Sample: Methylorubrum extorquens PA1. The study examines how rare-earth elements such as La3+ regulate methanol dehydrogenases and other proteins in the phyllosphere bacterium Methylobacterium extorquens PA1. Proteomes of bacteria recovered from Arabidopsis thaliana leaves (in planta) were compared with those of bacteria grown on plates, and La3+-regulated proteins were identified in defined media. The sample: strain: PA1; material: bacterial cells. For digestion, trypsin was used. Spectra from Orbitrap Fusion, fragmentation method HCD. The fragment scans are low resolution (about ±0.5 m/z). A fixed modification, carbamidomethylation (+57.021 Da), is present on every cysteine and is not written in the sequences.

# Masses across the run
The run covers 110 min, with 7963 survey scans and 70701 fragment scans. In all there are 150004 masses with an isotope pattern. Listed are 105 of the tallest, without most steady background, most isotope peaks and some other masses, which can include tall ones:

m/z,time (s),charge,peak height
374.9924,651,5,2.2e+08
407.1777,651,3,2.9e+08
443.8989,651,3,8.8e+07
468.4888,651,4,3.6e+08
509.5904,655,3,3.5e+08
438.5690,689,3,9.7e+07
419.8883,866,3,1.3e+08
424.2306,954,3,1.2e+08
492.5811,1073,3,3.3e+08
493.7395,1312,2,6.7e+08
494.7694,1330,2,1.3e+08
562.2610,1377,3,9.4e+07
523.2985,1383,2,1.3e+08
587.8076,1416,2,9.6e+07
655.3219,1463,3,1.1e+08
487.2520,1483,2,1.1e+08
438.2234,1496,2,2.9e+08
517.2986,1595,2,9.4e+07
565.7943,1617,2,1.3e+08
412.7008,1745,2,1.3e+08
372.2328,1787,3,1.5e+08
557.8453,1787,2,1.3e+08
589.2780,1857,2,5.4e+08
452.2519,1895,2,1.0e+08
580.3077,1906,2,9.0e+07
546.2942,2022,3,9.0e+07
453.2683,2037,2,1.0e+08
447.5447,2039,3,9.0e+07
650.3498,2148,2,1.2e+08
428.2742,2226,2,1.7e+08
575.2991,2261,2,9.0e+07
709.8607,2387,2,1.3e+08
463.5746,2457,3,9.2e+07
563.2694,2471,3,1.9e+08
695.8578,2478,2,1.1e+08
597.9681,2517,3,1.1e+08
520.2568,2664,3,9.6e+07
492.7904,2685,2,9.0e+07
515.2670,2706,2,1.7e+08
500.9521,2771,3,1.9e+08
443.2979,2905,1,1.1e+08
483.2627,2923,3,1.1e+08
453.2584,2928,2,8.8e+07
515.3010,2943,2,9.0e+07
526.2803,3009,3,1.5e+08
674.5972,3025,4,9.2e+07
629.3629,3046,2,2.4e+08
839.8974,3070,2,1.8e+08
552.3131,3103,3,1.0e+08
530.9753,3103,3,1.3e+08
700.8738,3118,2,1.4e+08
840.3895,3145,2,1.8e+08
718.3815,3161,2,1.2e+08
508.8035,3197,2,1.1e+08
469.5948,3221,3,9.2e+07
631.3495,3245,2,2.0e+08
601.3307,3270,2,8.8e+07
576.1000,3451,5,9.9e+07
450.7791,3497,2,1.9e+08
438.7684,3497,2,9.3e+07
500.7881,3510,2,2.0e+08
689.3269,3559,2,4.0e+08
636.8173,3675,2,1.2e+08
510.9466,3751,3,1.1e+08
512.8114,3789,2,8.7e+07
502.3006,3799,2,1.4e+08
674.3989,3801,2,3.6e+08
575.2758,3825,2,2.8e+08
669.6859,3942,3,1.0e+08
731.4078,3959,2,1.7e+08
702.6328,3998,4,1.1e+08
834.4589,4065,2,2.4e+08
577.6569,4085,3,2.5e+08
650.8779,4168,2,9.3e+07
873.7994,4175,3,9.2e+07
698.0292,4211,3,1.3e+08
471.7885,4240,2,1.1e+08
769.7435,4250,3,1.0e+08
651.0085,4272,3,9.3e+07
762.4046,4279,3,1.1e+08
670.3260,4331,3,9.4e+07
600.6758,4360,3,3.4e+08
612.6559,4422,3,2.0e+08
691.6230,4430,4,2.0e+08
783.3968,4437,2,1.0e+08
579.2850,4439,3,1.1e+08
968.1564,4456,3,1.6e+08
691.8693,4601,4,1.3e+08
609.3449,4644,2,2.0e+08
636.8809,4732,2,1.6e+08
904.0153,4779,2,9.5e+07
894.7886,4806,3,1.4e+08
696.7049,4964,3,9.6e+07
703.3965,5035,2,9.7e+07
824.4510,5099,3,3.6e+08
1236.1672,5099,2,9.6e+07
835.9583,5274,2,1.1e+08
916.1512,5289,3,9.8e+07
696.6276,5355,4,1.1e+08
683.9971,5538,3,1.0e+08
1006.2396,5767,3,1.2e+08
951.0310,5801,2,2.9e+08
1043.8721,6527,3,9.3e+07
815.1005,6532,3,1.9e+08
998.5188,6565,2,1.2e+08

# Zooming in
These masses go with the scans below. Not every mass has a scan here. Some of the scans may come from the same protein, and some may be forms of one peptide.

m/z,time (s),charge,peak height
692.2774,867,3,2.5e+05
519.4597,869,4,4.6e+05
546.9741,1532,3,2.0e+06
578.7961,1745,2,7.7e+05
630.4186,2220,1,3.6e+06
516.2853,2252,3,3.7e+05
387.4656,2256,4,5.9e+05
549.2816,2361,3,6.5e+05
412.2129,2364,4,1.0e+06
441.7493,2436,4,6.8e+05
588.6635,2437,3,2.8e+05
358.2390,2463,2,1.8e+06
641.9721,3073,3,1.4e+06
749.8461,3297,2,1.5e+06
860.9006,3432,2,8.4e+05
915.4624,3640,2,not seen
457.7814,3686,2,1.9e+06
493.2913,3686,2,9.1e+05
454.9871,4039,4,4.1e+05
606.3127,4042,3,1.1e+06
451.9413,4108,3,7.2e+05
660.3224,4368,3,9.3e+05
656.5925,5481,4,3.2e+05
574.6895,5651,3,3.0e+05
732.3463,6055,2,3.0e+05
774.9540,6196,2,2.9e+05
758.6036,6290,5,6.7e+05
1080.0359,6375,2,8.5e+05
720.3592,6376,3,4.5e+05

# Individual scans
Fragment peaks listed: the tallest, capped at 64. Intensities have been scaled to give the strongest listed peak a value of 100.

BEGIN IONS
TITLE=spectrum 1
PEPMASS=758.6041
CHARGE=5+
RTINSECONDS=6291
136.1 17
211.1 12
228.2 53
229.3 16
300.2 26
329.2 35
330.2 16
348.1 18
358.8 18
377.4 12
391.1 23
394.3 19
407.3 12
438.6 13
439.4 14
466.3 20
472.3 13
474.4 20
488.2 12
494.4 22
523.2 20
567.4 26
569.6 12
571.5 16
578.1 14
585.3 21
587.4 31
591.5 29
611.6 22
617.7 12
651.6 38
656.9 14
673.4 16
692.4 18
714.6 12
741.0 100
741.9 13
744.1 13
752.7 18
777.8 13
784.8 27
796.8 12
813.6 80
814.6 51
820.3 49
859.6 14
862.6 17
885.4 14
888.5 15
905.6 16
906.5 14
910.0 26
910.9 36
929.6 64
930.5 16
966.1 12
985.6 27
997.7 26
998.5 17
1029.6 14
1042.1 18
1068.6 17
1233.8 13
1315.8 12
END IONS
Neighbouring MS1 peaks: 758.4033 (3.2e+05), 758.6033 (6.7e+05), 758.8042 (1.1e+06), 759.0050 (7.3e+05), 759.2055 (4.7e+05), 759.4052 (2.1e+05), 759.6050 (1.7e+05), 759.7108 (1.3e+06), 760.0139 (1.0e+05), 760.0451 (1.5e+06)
Labelled peaks:
- y3 +PGR, 329.2
- y4 +H, 466.3
- y6++ +HL, 358.8
- y7 +P, 813.6
- y7++, 407.3
- y9 +AL, 997.7
- y10 +A, 1068.6
- y11++ +L, 591.5
- y14++ +PAM, 741.0
- y16++ +AS, 820.3
- y17++ +M, 885.4
- y19++ +LS, 985.6
- y20++ +I, 1042.1
- b2 +LN, 228.2
- b7, 862.6
- b15++, 910.0
- imm Y, 136.1
- y7 M+1, 814.6
Proposed peptide: LNYFKPVLEQPFDNILSMASPAMLAALPHLHPGR at M+1, near certain

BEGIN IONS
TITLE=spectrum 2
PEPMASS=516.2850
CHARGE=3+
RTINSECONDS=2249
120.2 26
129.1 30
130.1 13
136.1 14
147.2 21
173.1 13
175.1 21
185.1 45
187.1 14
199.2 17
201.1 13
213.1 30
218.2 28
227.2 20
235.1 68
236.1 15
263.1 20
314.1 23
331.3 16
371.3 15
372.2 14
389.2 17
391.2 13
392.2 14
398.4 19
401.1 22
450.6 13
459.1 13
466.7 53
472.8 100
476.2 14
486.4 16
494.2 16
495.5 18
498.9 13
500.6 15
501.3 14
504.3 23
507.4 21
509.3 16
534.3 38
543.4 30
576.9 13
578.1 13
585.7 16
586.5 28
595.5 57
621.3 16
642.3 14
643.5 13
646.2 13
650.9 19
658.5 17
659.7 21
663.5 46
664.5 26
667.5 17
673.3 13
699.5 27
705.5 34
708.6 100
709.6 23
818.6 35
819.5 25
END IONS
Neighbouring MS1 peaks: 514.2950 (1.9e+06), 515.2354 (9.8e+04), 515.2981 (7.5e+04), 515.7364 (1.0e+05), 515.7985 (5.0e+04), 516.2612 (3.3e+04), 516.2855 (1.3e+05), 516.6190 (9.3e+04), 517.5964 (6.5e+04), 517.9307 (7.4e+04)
Labelled peaks:
- y1 +K, 147.2
- y2 +A, 218.2
- y3 +L, 331.3
- y6 +TIL, 658.5
- y7++ +H, 398.4
- y8++ +H, 466.7
- y9++ +G, 495.5
- y11++ +SL, 595.5
- y13++ +PE, 708.6
- y13+++, 472.8
- y1-H2O, 129.1
- a2 or y2-NH3, 201.1
Proposed peptide: MPESLGHHTILLAK, near certain

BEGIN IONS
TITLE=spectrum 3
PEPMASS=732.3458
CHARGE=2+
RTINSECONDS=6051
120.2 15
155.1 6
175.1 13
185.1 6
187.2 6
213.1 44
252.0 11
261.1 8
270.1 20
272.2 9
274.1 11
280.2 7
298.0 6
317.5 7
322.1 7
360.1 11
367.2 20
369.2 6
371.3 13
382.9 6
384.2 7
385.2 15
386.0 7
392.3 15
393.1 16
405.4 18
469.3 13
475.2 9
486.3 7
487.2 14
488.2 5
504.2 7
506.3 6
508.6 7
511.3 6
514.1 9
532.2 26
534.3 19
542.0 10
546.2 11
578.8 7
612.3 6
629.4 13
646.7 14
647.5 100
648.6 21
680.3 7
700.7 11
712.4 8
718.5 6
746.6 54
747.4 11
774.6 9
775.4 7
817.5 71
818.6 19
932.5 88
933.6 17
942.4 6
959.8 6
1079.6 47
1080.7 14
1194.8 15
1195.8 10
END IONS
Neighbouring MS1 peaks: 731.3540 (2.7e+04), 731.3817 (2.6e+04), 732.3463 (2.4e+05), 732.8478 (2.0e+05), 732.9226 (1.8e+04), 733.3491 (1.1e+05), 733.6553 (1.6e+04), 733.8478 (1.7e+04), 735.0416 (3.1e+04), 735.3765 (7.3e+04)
Labelled peaks:
- y1 +R, 175.1
- y2 +V, 274.1
- y3 +M, 405.4
- y4 +E, 534.3
- y5 +L, 647.5
- y6 +V, 746.6
- y7 +A, 817.5
- y8 +D, 932.5
- y9 +F, 1079.6
- y10 +D, 1194.8
- y11++ +P, 646.7
- b3 +DGP, 270.1
- b4 +D, 385.2
- b5 +F, 532.2
- b7 +DA, 718.5
- b2-H2O, 155.1
- b3-H2O, 252.0
- b4-H2O, 367.2
- b5-H2O, 514.1
- a5, 504.2
- y5-H2O or b6-H2O, 629.4
- imm F, 120.2
- y5 M+1, 648.6
- y6 M+1, 747.4
- y7 M+1, 818.6
- y8 M+1, 933.6
- y9 M+1, 1080.7
- y10 M+1, 1195.8
Proposed peptide: DGPDFDAVLEMVR, near certain

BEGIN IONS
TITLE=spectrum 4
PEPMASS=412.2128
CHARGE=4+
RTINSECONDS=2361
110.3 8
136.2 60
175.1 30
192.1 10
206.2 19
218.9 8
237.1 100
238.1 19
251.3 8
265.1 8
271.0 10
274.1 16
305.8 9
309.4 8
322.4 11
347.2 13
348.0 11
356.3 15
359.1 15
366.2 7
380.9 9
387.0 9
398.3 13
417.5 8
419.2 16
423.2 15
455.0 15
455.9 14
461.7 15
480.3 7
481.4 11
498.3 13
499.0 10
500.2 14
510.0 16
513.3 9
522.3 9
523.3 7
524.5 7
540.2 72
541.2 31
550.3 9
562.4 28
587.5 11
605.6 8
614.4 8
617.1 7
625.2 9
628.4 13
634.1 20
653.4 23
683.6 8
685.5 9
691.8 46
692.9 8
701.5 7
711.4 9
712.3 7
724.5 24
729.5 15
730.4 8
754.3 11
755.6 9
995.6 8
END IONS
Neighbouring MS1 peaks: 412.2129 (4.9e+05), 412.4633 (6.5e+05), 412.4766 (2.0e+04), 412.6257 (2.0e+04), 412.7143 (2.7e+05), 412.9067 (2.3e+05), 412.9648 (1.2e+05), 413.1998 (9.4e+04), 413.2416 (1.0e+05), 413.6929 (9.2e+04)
Labelled peaks:
- y1 +R, 175.1
- y2 +V, 274.1
- y3++ +H, 206.2
- y4 +E, 540.2
- y5 +L, 653.4
- y6 +T, 754.3
- y8 +LQ, 995.6
- y8++, 498.3
- y10+++ +DR, 423.2
- y11++ +D, 691.8
- b2 +TY, 265.1
- y4-H2O, 522.3
- a2, 237.1
- y10++ or b5-NH3, 634.1
- imm Y, 136.2
- y4 M+1, 541.2
Proposed peptide: TYDDRLQTLEHVR, near certain

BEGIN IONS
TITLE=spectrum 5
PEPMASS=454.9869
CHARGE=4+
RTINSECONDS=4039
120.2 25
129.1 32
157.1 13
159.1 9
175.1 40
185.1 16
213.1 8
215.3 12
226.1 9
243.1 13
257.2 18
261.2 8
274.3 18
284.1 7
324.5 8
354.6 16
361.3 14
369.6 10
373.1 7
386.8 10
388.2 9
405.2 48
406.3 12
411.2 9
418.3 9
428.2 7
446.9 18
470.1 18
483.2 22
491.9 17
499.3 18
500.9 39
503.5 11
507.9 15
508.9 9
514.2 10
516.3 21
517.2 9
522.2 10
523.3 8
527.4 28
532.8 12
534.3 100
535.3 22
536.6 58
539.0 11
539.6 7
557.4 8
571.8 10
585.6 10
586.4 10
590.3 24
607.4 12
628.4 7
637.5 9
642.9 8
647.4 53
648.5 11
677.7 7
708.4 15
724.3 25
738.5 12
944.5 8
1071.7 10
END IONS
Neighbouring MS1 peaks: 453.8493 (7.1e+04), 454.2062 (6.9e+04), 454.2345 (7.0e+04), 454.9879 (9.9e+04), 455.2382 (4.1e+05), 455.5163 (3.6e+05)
Relative to scan 3, the neutral mass is about 353.24 Da heavier. Recurring here: scan 3's y1, y2, y3, y4 and y5. Shifted by that mass: that scan's b4 to 738.5 (b7 here), b7 to 1071.7 (b10 here).
Labelled peaks:
- y1 +R, 175.1
- y2 +V, 274.3
- y3 +M, 405.2
- y4 +E, 534.3
- y5 +L, 647.4
- y5++, 324.5
- b7, 738.5
- b9++ +FD, 500.9
- b10 +A, 1071.7
- b10++, 536.6
- y1-H2O, 157.1
- y2-NH3, 257.2
- y3-NH3, 388.2
- y4-H2O, 516.3
- y11-H2O++, 637.5
- b9-H2O++, 491.9
- b10-H2O++, 527.4
- imm F, 120.2
- y3 M+1, 406.3
- y4-H2O M+1, 517.2
- y4 M+1, 535.3
- y5 M+1, 648.5
Proposed peptide: KPKDGPDFDAVLEMVR, near certain

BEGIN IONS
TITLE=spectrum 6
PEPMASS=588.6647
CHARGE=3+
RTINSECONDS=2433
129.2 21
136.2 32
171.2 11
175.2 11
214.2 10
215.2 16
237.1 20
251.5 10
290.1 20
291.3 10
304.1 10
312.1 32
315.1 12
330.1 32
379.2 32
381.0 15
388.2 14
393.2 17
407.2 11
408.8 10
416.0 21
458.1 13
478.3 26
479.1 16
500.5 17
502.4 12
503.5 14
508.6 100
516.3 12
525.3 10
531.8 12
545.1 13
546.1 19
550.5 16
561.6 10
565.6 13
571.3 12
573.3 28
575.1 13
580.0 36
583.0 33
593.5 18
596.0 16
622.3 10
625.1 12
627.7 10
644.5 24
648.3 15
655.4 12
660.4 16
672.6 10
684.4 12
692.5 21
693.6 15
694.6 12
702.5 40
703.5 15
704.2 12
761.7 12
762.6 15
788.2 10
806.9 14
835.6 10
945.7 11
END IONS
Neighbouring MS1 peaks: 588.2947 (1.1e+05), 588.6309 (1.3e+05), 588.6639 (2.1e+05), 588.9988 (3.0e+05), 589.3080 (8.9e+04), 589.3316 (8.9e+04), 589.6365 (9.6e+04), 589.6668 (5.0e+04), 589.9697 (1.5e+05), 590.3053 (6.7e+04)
Labelled peaks:
- y1 +R, 175.2
- y4 +VGG, 388.2
- y5 +Q, 516.3
- y7 +DA, 702.5
- y8++ +K, 416.0
- y11++ +LIE, 593.5
- y14+++ +HVT, 508.6
- b2 +AG, 129.2
- b4 +LH, 379.2
- b5 +V, 478.3
- b7 +TL, 692.5
- b12++, 625.1
- y2-NH3, 215.2
- a3 or y2-H2O, 214.2
- precursor-H2O+++, 583.0
- y7 M+1, 703.5
Proposed peptide: AGLHVTLIEKDAQVGGR, near certain

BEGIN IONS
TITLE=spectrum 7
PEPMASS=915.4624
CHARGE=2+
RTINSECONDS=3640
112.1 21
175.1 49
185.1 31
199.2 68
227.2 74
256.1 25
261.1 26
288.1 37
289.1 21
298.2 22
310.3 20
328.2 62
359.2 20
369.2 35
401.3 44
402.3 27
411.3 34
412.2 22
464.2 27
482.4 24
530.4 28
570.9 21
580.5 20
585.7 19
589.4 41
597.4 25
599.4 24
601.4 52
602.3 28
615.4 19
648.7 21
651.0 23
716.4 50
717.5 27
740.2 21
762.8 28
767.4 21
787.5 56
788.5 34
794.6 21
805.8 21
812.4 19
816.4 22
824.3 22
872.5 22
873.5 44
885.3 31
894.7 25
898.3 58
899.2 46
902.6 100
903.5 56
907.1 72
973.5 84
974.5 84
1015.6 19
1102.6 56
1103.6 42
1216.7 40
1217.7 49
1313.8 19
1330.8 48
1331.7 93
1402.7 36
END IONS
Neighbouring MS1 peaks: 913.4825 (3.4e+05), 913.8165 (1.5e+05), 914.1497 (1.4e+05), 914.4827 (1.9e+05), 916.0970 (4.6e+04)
Labelled peaks:
- y1 +R, 175.1
- y2 +L, 288.1
- y3 +L, 401.3
- y4 +E, 530.4
- y5 +A, 601.4
- y6 +D, 716.4
- y7 +A, 787.5
- y8 +D, 902.6
- y9 +A, 973.5
- y10 +E, 1102.6
- y11 +N, 1216.7
- y12 +N, 1330.8
- b2 +LL, 227.2
- b3 +T, 328.2
- b3-H2O, 310.3
- b4-H2O, 411.3
- b5-H2O, 482.4
- b6-NH3, 597.4
- a2, 199.2
- y6 M+1, 717.5
- y7 M+1, 788.5
- y8 M+1, 903.5
- y10 M+1, 1103.6
Proposed peptide: LLTTANNEADADAELLR, near certain

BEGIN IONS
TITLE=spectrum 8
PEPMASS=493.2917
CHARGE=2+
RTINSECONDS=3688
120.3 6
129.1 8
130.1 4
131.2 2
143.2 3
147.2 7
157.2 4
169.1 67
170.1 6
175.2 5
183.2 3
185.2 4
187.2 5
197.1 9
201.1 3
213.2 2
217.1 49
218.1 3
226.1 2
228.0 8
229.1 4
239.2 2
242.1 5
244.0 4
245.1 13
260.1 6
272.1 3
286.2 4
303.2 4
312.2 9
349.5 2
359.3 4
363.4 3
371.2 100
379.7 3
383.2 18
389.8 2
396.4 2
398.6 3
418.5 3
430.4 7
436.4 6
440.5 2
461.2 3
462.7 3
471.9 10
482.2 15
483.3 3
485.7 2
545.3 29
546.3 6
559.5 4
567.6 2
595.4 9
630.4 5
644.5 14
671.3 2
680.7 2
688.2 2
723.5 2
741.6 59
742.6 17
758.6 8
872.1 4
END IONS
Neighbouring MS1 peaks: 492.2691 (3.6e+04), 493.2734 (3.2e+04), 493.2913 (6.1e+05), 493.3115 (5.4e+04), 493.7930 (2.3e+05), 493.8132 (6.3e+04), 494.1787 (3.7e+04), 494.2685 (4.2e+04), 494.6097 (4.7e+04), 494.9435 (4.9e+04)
Labelled peaks:
- y1 +K, 147.2
- y2 +L, 260.1
- y3 +V, 359.3
- y4 +A, 430.4
- y5 +D, 545.3
- y6 +V, 644.5
- y7 +P, 741.6
- y7++, 371.2
- b2 +LM, 245.1
- y1-H2O, 129.1
- y2-H2O, 242.1
- y7-H2O, 723.5
- a2, 217.1
- y5 M+1, 546.3
- y7 M+1, 742.6
Proposed peptide: LMPVDAVLK, near certain

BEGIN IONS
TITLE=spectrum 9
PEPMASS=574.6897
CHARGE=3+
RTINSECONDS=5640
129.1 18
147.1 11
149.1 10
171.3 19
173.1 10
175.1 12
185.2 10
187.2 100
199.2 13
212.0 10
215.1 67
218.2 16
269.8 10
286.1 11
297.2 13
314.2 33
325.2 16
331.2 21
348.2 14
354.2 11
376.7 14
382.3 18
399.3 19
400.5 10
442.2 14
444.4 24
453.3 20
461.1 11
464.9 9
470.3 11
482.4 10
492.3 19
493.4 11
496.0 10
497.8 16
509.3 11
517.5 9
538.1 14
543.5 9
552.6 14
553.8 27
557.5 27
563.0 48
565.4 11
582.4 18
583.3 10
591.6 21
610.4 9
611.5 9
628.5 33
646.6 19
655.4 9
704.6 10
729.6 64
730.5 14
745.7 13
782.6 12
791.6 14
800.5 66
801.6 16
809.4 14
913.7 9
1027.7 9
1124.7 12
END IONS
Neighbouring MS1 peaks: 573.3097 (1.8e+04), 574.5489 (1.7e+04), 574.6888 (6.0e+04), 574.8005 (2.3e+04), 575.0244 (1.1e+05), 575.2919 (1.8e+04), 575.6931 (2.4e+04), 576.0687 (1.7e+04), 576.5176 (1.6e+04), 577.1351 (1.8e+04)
Labelled peaks:
- y1 +K, 147.1
- y2 +A, 218.2
- y3 +L, 331.2
- y4 +L, 444.4
- y5 +L, 557.5
- y6 +A, 628.5
- y7 +T, 729.6
- y8 +A, 800.5
- y9 +L, 913.7
- y11 +GG, 1027.7
- y12 +P, 1124.7
- y12++, 563.0
- y13++ +G, 591.6
- y15++ +GA, 655.4
- b2 +TI, 215.1
- b3 +V, 314.2
- b5 +VG, 470.3
- b9++, 376.7
- b10 +G, 809.4
- y1-H2O, 129.1
- y6-H2O, 610.4
- y6-NH3, 611.5
- y8-H2O, 782.6
- a2, 187.2
- y7 M+1, 730.5
- y8 M+1, 801.6
Proposed peptide: TIVVGAGPGGLATALLLAK, near certain

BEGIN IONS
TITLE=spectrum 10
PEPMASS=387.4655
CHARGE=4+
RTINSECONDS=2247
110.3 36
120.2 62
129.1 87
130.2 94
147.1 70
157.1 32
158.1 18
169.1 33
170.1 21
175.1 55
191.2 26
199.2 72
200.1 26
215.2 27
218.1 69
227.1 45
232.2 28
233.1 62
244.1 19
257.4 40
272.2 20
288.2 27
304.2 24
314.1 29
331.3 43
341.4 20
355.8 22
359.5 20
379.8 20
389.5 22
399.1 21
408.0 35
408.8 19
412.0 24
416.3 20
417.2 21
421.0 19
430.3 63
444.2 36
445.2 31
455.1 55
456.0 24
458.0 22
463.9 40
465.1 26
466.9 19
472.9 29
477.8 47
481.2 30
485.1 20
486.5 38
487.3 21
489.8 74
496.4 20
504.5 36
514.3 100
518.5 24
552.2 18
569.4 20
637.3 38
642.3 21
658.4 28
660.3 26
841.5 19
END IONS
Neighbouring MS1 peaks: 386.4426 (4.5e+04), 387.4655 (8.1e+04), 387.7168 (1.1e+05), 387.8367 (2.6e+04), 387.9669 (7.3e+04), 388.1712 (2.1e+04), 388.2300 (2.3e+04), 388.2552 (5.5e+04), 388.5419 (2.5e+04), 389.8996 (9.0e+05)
Same neutral mass as scan 2, at another charge and at about the same time. Recurring here: scan 2's y1, y2, y3, y6, y8++ and y13+++.
Labelled peaks:
- y1 +K, 147.1
- y2 +A, 218.1
- y3 +L, 331.3
- y4 +L, 444.2
- y6 +TI, 658.4
- y8++ +HH, 466.9
- y12++, 660.3
- y13+++ +P, 472.9
- y1-H2O, 129.1
- a4, 417.2
- b10++ or y10++, 552.2
- imm H, 110.3
Proposed peptide: MPESLGHHTILLAK, near certain

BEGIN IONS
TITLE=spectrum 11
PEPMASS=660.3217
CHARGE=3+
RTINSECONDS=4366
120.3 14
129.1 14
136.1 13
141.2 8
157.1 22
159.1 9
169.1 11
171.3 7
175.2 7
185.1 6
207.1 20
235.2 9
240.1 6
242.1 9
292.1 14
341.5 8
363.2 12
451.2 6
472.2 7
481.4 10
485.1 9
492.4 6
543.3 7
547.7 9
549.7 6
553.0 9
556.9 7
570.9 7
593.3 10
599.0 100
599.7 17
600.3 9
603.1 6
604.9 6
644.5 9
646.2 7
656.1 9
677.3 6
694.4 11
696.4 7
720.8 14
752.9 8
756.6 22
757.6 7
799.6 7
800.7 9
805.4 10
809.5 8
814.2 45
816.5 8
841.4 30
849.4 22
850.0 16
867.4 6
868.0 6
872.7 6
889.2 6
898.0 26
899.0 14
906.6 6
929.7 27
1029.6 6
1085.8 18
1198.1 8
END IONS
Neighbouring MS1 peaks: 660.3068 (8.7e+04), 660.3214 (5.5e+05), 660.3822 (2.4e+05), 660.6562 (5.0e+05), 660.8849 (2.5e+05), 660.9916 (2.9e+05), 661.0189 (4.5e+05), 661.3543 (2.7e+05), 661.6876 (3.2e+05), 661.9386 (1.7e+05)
Labelled peaks:
- y1 +R, 175.2
- y5, 694.4
- y6 +F, 841.4
- y8++ +EK, 549.7
- y9++ +V, 599.7
- y11++ +EN, 720.8
- y12++ +A, 756.6
- y13++ +D, 814.2
- y14++ +A, 849.4
- y15++ +P, 898.0
- b2 +LA, 185.1
- y5-NH3, 677.3
- a2 or y1-H2O, 157.1
- imm F, 120.3
Proposed peptide: LAPADAENVEKFFEENR, near certain

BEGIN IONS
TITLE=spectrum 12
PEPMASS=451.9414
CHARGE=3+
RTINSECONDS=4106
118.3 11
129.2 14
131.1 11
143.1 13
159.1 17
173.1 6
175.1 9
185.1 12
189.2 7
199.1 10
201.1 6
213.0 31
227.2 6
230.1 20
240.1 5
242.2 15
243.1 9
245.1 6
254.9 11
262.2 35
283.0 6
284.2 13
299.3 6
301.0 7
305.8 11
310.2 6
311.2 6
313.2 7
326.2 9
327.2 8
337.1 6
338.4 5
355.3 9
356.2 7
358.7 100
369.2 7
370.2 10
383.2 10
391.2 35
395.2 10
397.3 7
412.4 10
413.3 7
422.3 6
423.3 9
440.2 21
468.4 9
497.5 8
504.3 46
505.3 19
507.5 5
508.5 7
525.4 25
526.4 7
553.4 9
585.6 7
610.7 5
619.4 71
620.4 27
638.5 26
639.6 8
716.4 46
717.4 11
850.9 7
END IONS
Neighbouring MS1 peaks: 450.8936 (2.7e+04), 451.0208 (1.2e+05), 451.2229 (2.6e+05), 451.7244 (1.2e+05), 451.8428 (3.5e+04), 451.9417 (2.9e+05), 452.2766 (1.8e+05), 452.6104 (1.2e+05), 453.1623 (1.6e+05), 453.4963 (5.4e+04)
Labelled peaks:
- y1 +R, 175.1
- y2 +S, 262.2
- y3 +E, 391.2
- y4 +I, 504.3
- y5 +D, 619.4
- y5++, 310.2
- y6 +P, 716.4
- y6++, 358.7
- b2 +LK, 242.2
- b3 +L, 355.3
- b4 +L, 468.4
- b5 +G, 525.4
- b6 +L, 638.5
- y2-NH3, 245.1
- y4 M+1, 505.3
- b5 M+1, 526.4
- y5 M+1, 620.4
- b6 M+1, 639.6
- y6 M+1, 717.4
Proposed peptide: LKLLGLPDIESR, near certain

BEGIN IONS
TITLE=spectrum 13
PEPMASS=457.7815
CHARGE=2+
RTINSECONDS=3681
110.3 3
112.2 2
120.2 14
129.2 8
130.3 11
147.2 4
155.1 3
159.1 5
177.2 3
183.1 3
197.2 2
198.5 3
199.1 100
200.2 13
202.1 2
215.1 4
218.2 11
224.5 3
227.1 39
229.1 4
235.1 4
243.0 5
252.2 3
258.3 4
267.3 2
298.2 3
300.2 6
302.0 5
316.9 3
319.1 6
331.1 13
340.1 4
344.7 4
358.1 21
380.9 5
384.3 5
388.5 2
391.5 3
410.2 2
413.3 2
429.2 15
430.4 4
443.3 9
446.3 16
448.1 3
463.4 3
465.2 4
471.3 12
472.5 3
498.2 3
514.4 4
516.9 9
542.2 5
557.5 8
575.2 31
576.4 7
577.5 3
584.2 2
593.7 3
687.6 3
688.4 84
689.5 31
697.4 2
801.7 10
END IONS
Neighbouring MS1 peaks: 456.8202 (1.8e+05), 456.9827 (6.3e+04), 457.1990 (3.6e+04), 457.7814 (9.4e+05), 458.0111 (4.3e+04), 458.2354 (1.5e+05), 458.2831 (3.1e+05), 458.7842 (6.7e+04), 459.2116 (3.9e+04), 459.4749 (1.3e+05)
Labelled peaks:
- y1 +K, 147.2
- y2 +A, 218.2
- y3 +L, 331.1
- y4 +D, 446.3
- y5 +E, 575.2
- y6 +I, 688.4
- y7 +L, 801.7
- b2 +LL, 227.1
- b3 +I, 340.1
- b6 +EDL, 697.4
- y4-NH3, 429.2
- a2, 199.1
- y4-NH3 M+1, 430.4
- y5 M+1, 576.4
- y6 M+1, 689.5
Proposed peptide: LLIEDLAK, near certain

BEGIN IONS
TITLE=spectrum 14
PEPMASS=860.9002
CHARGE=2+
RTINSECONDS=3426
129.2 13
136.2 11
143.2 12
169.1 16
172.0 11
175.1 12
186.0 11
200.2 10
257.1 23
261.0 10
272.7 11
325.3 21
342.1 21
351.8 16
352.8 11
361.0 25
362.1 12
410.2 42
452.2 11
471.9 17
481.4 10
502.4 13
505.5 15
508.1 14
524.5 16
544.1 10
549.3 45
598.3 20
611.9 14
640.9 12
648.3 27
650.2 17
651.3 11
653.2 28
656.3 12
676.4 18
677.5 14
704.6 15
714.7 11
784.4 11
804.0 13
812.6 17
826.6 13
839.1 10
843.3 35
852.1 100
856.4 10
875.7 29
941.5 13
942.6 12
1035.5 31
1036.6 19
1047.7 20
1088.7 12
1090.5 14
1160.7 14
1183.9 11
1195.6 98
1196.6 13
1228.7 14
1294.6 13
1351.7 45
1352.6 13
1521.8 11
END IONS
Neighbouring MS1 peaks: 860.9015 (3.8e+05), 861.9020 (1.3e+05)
Labelled peaks:
- y1 +R, 175.1
- y3 +GE, 361.0
- y5 +GM, 549.3
- y6 +V, 648.3
- y9 +GGI, 875.7
- y10 +C, 1035.5
- y11 +C, 1195.6
- y11++, 598.3
- y12 +V, 1294.6
- y13 +G, 1351.7
- y13++, 676.4
- y15 +GI, 1521.8
- b2 +QA, 200.2
- b3 +G, 257.1
- a2, 172.0
- precursor-H2O++, 852.1
- y10 M+1, 1036.6
- y11 M+1, 1196.6
- y13 M+1, 1352.6
Proposed peptide: QAGIGVCCGGIVGMGER, near certain

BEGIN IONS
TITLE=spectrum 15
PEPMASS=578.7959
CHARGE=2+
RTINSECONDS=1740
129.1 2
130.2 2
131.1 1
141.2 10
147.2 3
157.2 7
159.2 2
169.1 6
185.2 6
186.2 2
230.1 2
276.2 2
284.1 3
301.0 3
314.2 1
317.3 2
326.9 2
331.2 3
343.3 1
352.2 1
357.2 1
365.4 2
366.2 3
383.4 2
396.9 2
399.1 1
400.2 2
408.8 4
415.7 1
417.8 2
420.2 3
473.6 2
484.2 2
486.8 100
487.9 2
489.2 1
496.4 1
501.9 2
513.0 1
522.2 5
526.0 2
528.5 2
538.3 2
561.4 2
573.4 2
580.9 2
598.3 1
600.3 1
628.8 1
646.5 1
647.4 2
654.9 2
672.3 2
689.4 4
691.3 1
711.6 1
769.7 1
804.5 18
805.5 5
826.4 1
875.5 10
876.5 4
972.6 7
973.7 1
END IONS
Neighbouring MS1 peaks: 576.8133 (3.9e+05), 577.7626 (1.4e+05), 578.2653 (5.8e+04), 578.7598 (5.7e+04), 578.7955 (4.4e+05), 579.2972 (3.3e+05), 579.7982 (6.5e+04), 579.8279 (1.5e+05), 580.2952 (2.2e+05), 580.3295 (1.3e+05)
Labelled peaks:
- y1 +K, 147.2
- y6, 689.4
- y7 +D, 804.5
- y8 +A, 875.5
- y9 +P, 972.6
- y9++, 486.8
- b2 +LA, 185.2
- y1-H2O, 129.1
- y1-NH3, 130.2
- a2, 157.2
- y7 M+1, 805.5
- y8 M+1, 876.5
- y9 M+1, 973.7
Proposed peptide: LAPADAENVEK, near certain

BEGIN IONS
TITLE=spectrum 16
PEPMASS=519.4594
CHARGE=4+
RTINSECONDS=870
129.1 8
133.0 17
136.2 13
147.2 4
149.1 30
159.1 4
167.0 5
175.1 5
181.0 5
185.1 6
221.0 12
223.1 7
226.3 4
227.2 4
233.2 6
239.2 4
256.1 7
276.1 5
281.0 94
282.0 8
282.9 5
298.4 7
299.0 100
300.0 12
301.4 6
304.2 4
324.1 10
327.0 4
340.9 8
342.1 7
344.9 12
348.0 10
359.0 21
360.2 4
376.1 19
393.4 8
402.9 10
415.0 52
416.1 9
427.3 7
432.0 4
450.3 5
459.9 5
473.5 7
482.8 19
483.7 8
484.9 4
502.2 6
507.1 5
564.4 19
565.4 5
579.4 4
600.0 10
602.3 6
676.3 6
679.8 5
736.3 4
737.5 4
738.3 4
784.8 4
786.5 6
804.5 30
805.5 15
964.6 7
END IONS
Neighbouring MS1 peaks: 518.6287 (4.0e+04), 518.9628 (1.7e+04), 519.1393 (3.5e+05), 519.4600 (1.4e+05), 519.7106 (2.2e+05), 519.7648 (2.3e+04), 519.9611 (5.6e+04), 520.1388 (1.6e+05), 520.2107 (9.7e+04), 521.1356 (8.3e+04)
Labelled peaks:
- y1 +K, 147.2
- y5, 579.4
- y7 +PQ, 804.5
- y7++, 402.9
- y8++ +C, 482.8
- y9++ +Y, 564.4
- y10++ +A, 600.0
- y11++ +C, 679.8
- y12++ +D, 737.5
- b2 +TG, 159.1
- b4 +GC, 376.1
- b6 +PE, 602.3
- y1-H2O, 129.1
- y7-H2O, 786.5
- a4, 348.0
- imm Y, 136.2
- y7 M+1, 805.5
Proposed peptide: TGGCPEDCAYCPQSAHHK, near certain

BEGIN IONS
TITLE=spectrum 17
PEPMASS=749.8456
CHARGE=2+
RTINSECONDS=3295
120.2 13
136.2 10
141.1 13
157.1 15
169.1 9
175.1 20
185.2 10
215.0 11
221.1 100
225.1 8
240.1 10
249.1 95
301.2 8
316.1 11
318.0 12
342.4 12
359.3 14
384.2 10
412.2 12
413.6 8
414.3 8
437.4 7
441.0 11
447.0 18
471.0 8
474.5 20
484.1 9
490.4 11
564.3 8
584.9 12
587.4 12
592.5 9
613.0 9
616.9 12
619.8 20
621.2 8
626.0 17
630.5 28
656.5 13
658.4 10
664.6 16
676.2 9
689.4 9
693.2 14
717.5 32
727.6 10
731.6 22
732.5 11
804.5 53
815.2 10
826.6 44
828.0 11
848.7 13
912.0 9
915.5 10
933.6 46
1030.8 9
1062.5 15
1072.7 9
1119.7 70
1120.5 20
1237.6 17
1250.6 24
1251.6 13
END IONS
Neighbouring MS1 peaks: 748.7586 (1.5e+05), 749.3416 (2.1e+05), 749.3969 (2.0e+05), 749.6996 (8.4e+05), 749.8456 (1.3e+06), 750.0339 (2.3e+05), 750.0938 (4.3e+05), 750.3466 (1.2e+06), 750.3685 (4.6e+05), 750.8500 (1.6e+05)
Labelled peaks:
- y1 +R, 175.1
- y3 +AL, 359.3
- y4 +D, 474.5
- y6 +GV, 630.5
- y7 +S, 717.5
- y8 +S, 804.5
- y9 +E, 933.6
- y10 +E, 1062.5
- y11 +G, 1119.7
- y12 +M, 1250.6
- y12++, 626.0
- b2 +TF, 249.1
- b4 +MG, 437.4
- y9-H2O, 915.5
- a2, 221.1
- imm F, 120.2
- y11 M+1, 1120.5
- y12 M+1, 1251.6
Proposed peptide: TFMGEESSGVDALR, near certain

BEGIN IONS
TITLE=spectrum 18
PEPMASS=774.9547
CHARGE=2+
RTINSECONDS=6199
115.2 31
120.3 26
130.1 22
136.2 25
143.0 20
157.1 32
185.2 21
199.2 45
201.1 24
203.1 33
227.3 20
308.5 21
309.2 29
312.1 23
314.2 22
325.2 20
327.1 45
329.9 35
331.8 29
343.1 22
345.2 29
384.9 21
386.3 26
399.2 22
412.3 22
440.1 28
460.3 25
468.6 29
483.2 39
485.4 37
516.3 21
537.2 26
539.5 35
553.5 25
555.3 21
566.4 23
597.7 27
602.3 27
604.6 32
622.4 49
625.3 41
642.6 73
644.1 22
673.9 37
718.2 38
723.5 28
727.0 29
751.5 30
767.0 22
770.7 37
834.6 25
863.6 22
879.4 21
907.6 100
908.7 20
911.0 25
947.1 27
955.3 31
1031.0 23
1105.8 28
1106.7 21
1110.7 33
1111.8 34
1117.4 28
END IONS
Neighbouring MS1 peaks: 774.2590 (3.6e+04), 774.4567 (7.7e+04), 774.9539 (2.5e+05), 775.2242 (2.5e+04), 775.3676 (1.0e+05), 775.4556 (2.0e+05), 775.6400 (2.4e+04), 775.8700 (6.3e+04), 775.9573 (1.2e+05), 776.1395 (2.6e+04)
Labelled peaks:
- y2 +LA, 203.1
- y6, 642.6
- b2 +LA, 185.2
- b3 +E, 314.2
- b6 +AGP, 539.5
- b8 +VL, 751.5
- b10 +GV, 907.6
- b12 +PT, 1105.8
- a2, 157.1
- y7-H2O or a8, 723.5
- b10 M+1, 908.7
- b12 M+1, 1106.7
Proposed peptide: LAEAGPVLGVPTQLLA, near certain

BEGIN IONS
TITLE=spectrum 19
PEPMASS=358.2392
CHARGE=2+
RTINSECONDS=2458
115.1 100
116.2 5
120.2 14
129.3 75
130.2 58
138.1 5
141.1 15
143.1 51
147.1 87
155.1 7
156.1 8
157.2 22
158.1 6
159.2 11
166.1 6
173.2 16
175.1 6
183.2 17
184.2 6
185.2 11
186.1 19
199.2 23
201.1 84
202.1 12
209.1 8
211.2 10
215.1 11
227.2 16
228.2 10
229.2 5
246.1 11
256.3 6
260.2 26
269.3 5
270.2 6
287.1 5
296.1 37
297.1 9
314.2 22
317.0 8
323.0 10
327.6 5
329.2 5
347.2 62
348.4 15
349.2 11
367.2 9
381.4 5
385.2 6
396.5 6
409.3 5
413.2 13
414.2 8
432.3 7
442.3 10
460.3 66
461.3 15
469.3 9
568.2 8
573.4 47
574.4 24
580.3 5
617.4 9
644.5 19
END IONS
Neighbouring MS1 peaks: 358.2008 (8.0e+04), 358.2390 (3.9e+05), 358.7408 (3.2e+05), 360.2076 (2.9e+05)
Labelled peaks:
- y1 +K, 147.1
- y2 +I, 260.2
- y3 +S, 347.2
- y4 +L, 460.3
- y5 +L, 573.4
- y6 +A, 644.5
- b2 +AA, 143.1
- b3 +L, 256.3
- y3-H2O, 329.2
- y4-H2O, 442.3
- a2, 115.1
- y4 M+1, 461.3
- y5 M+1, 574.4
Proposed peptide: AALLSIK, near certain

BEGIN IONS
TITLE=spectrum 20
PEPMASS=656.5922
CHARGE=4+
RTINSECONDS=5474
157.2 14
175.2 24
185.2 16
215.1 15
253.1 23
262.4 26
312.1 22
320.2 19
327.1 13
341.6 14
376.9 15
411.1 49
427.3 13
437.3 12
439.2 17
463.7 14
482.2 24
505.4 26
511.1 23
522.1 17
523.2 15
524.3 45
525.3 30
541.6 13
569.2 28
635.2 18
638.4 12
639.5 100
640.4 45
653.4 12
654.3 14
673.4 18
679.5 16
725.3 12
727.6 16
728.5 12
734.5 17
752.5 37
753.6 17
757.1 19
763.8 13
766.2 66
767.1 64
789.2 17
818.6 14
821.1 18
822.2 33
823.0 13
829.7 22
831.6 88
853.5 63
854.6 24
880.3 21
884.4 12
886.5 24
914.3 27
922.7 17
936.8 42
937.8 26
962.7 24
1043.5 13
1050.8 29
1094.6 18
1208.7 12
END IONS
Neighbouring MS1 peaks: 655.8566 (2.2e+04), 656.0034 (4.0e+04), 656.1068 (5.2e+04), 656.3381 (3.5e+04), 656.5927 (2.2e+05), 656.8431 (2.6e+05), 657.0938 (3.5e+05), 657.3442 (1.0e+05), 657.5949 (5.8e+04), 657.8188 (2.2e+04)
Labelled peaks:
- y1 +R, 175.2
- y2 +H, 312.1
- y4 +LV, 524.3
- y5 +D, 639.5
- y6 +L, 752.5
- y6++, 376.9
- y8 +PL, 962.7
- y10 +DM, 1208.7
- y11++ +H, 673.4
- y15++, 886.5
- b2 +HD, 253.1
- b3 +W, 439.2
- b5 +TL, 653.4
- b7 +AE, 853.5
- b7++, 427.3
- b9 +IQ, 1094.6
- b13++, 766.2
- b14++ +M, 831.6
- b15++ +P, 880.3
- b16++ +L, 936.8
- b18++ +LD, 1050.8
- y6-H2O, 734.5
- y3 or a3, 411.1
- y14++ or y21+++, 829.7
- y5 M+1, 640.4
- y6 M+1, 753.6
- b7 M+1, 854.6
Proposed peptide: HDWTLAEIQAIHDMPLLDLVHR, near certain

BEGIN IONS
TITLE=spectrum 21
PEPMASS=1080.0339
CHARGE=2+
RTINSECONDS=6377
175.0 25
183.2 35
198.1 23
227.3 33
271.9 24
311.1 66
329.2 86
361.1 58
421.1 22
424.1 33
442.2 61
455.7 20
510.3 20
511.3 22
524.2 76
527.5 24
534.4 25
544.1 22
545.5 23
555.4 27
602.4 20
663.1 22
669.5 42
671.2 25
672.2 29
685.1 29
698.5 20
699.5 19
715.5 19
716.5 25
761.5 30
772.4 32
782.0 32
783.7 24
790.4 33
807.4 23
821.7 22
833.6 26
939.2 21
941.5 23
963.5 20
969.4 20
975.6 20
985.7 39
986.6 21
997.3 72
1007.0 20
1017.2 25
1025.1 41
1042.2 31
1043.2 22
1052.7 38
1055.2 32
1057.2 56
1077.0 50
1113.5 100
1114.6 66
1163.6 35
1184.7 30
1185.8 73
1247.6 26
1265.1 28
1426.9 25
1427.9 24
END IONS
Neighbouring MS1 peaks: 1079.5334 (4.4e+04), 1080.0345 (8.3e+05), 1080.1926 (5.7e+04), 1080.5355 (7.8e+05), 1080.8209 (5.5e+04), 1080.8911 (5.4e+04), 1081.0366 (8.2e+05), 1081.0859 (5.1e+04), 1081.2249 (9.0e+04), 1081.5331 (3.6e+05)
Labelled peaks:
- y1 +R, 175.0
- y3 +GE, 361.1
- y4 +Y, 524.2
- y5 +F, 671.2
- y10, 1113.5
- y11 +A, 1184.7
- b3 +EAQ, 329.2
- b4 +I, 442.2
- b5 +L, 555.4
- b8 +CFL, 975.6
- b3-H2O, 311.1
- b4-H2O, 424.1
- y10 M+1, 1114.6
Proposed peptide: EAQILCFLAGANSIFYGER, near certain

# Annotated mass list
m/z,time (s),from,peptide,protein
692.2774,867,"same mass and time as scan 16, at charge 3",TGGCPEDCAYCPQSAHHK,bioB
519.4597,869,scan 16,TGGCPEDCAYCPQSAHHK,bioB
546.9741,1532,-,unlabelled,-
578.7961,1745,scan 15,LAPADAENVEK,crtI
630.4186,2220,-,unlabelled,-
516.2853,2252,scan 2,MPESLGHHTILLAK,crtI
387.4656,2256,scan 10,MPESLGHHTILLAK,crtI
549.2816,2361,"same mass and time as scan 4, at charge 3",TYDDRLQTLEHVR,bioB
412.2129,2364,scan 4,TYDDRLQTLEHVR,bioB
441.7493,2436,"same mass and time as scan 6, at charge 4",AGLHVTLIEKDAQVGGR,crtI
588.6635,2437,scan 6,AGLHVTLIEKDAQVGGR,crtI
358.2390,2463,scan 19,AALLSIK,bioB
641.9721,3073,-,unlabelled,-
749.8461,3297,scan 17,TFMGEESSGVDALR,Beta-ketoacyl-ACP synthase (A0AAX3WDR4)
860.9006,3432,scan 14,QAGIGVCCGGIVGMGER,bioB
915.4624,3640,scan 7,LLTTANNEADADAELLR,bioB
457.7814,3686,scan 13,LLIEDLAK,crtI
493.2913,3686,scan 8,LMPVDAVLK,bioB
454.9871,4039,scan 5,KPKDGPDFDAVLEMVR,bioB
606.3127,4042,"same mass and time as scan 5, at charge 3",KPKDGPDFDAVLEMVR,bioB
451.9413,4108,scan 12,LKLLGLPDIESR,crtI
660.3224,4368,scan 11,LAPADAENVEKFFEENR,crtI
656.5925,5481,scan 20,HDWTLAEIQAIHDMPLLDLVHR,bioB
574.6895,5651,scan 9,TIVVGAGPGGLATALLLAK,crtI
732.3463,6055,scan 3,DGPDFDAVLEMVR,bioB
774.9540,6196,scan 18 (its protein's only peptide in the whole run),LAEAGPVLGVPTQLLA,vapC (rests on one peptide)
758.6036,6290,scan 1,LNYFKPVLEQPFDNILSMASPAMLAALPHLHPGR at M+1,crtI
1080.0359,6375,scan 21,EAQILCFLAGANSIFYGER,bioB
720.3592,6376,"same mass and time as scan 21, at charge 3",EAQILCFLAGANSIFYGER,bioB

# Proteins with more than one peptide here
- Scans 1, 2, 6, 9, 10, 11, 12, 13 and 15: 8 peptides of Phytoene desaturase (crtI, A0AAX3WDA2, Methylorubrum extorquens). These scans cover residues 16-51, 130-146, 149-182, 334-347, 417-428 and 500-507 of its 530 residues.
- Scans 3, 4, 5, 7, 8, 14, 16, 19, 20 and 21: 10 peptides of Biotin synthase (bioB, A9W8M8, Methylorubrum extorquens). These scans cover residues 17-38, 55-79, 88-96, 117-132, 183-212 and 285-320 of its 335 residues.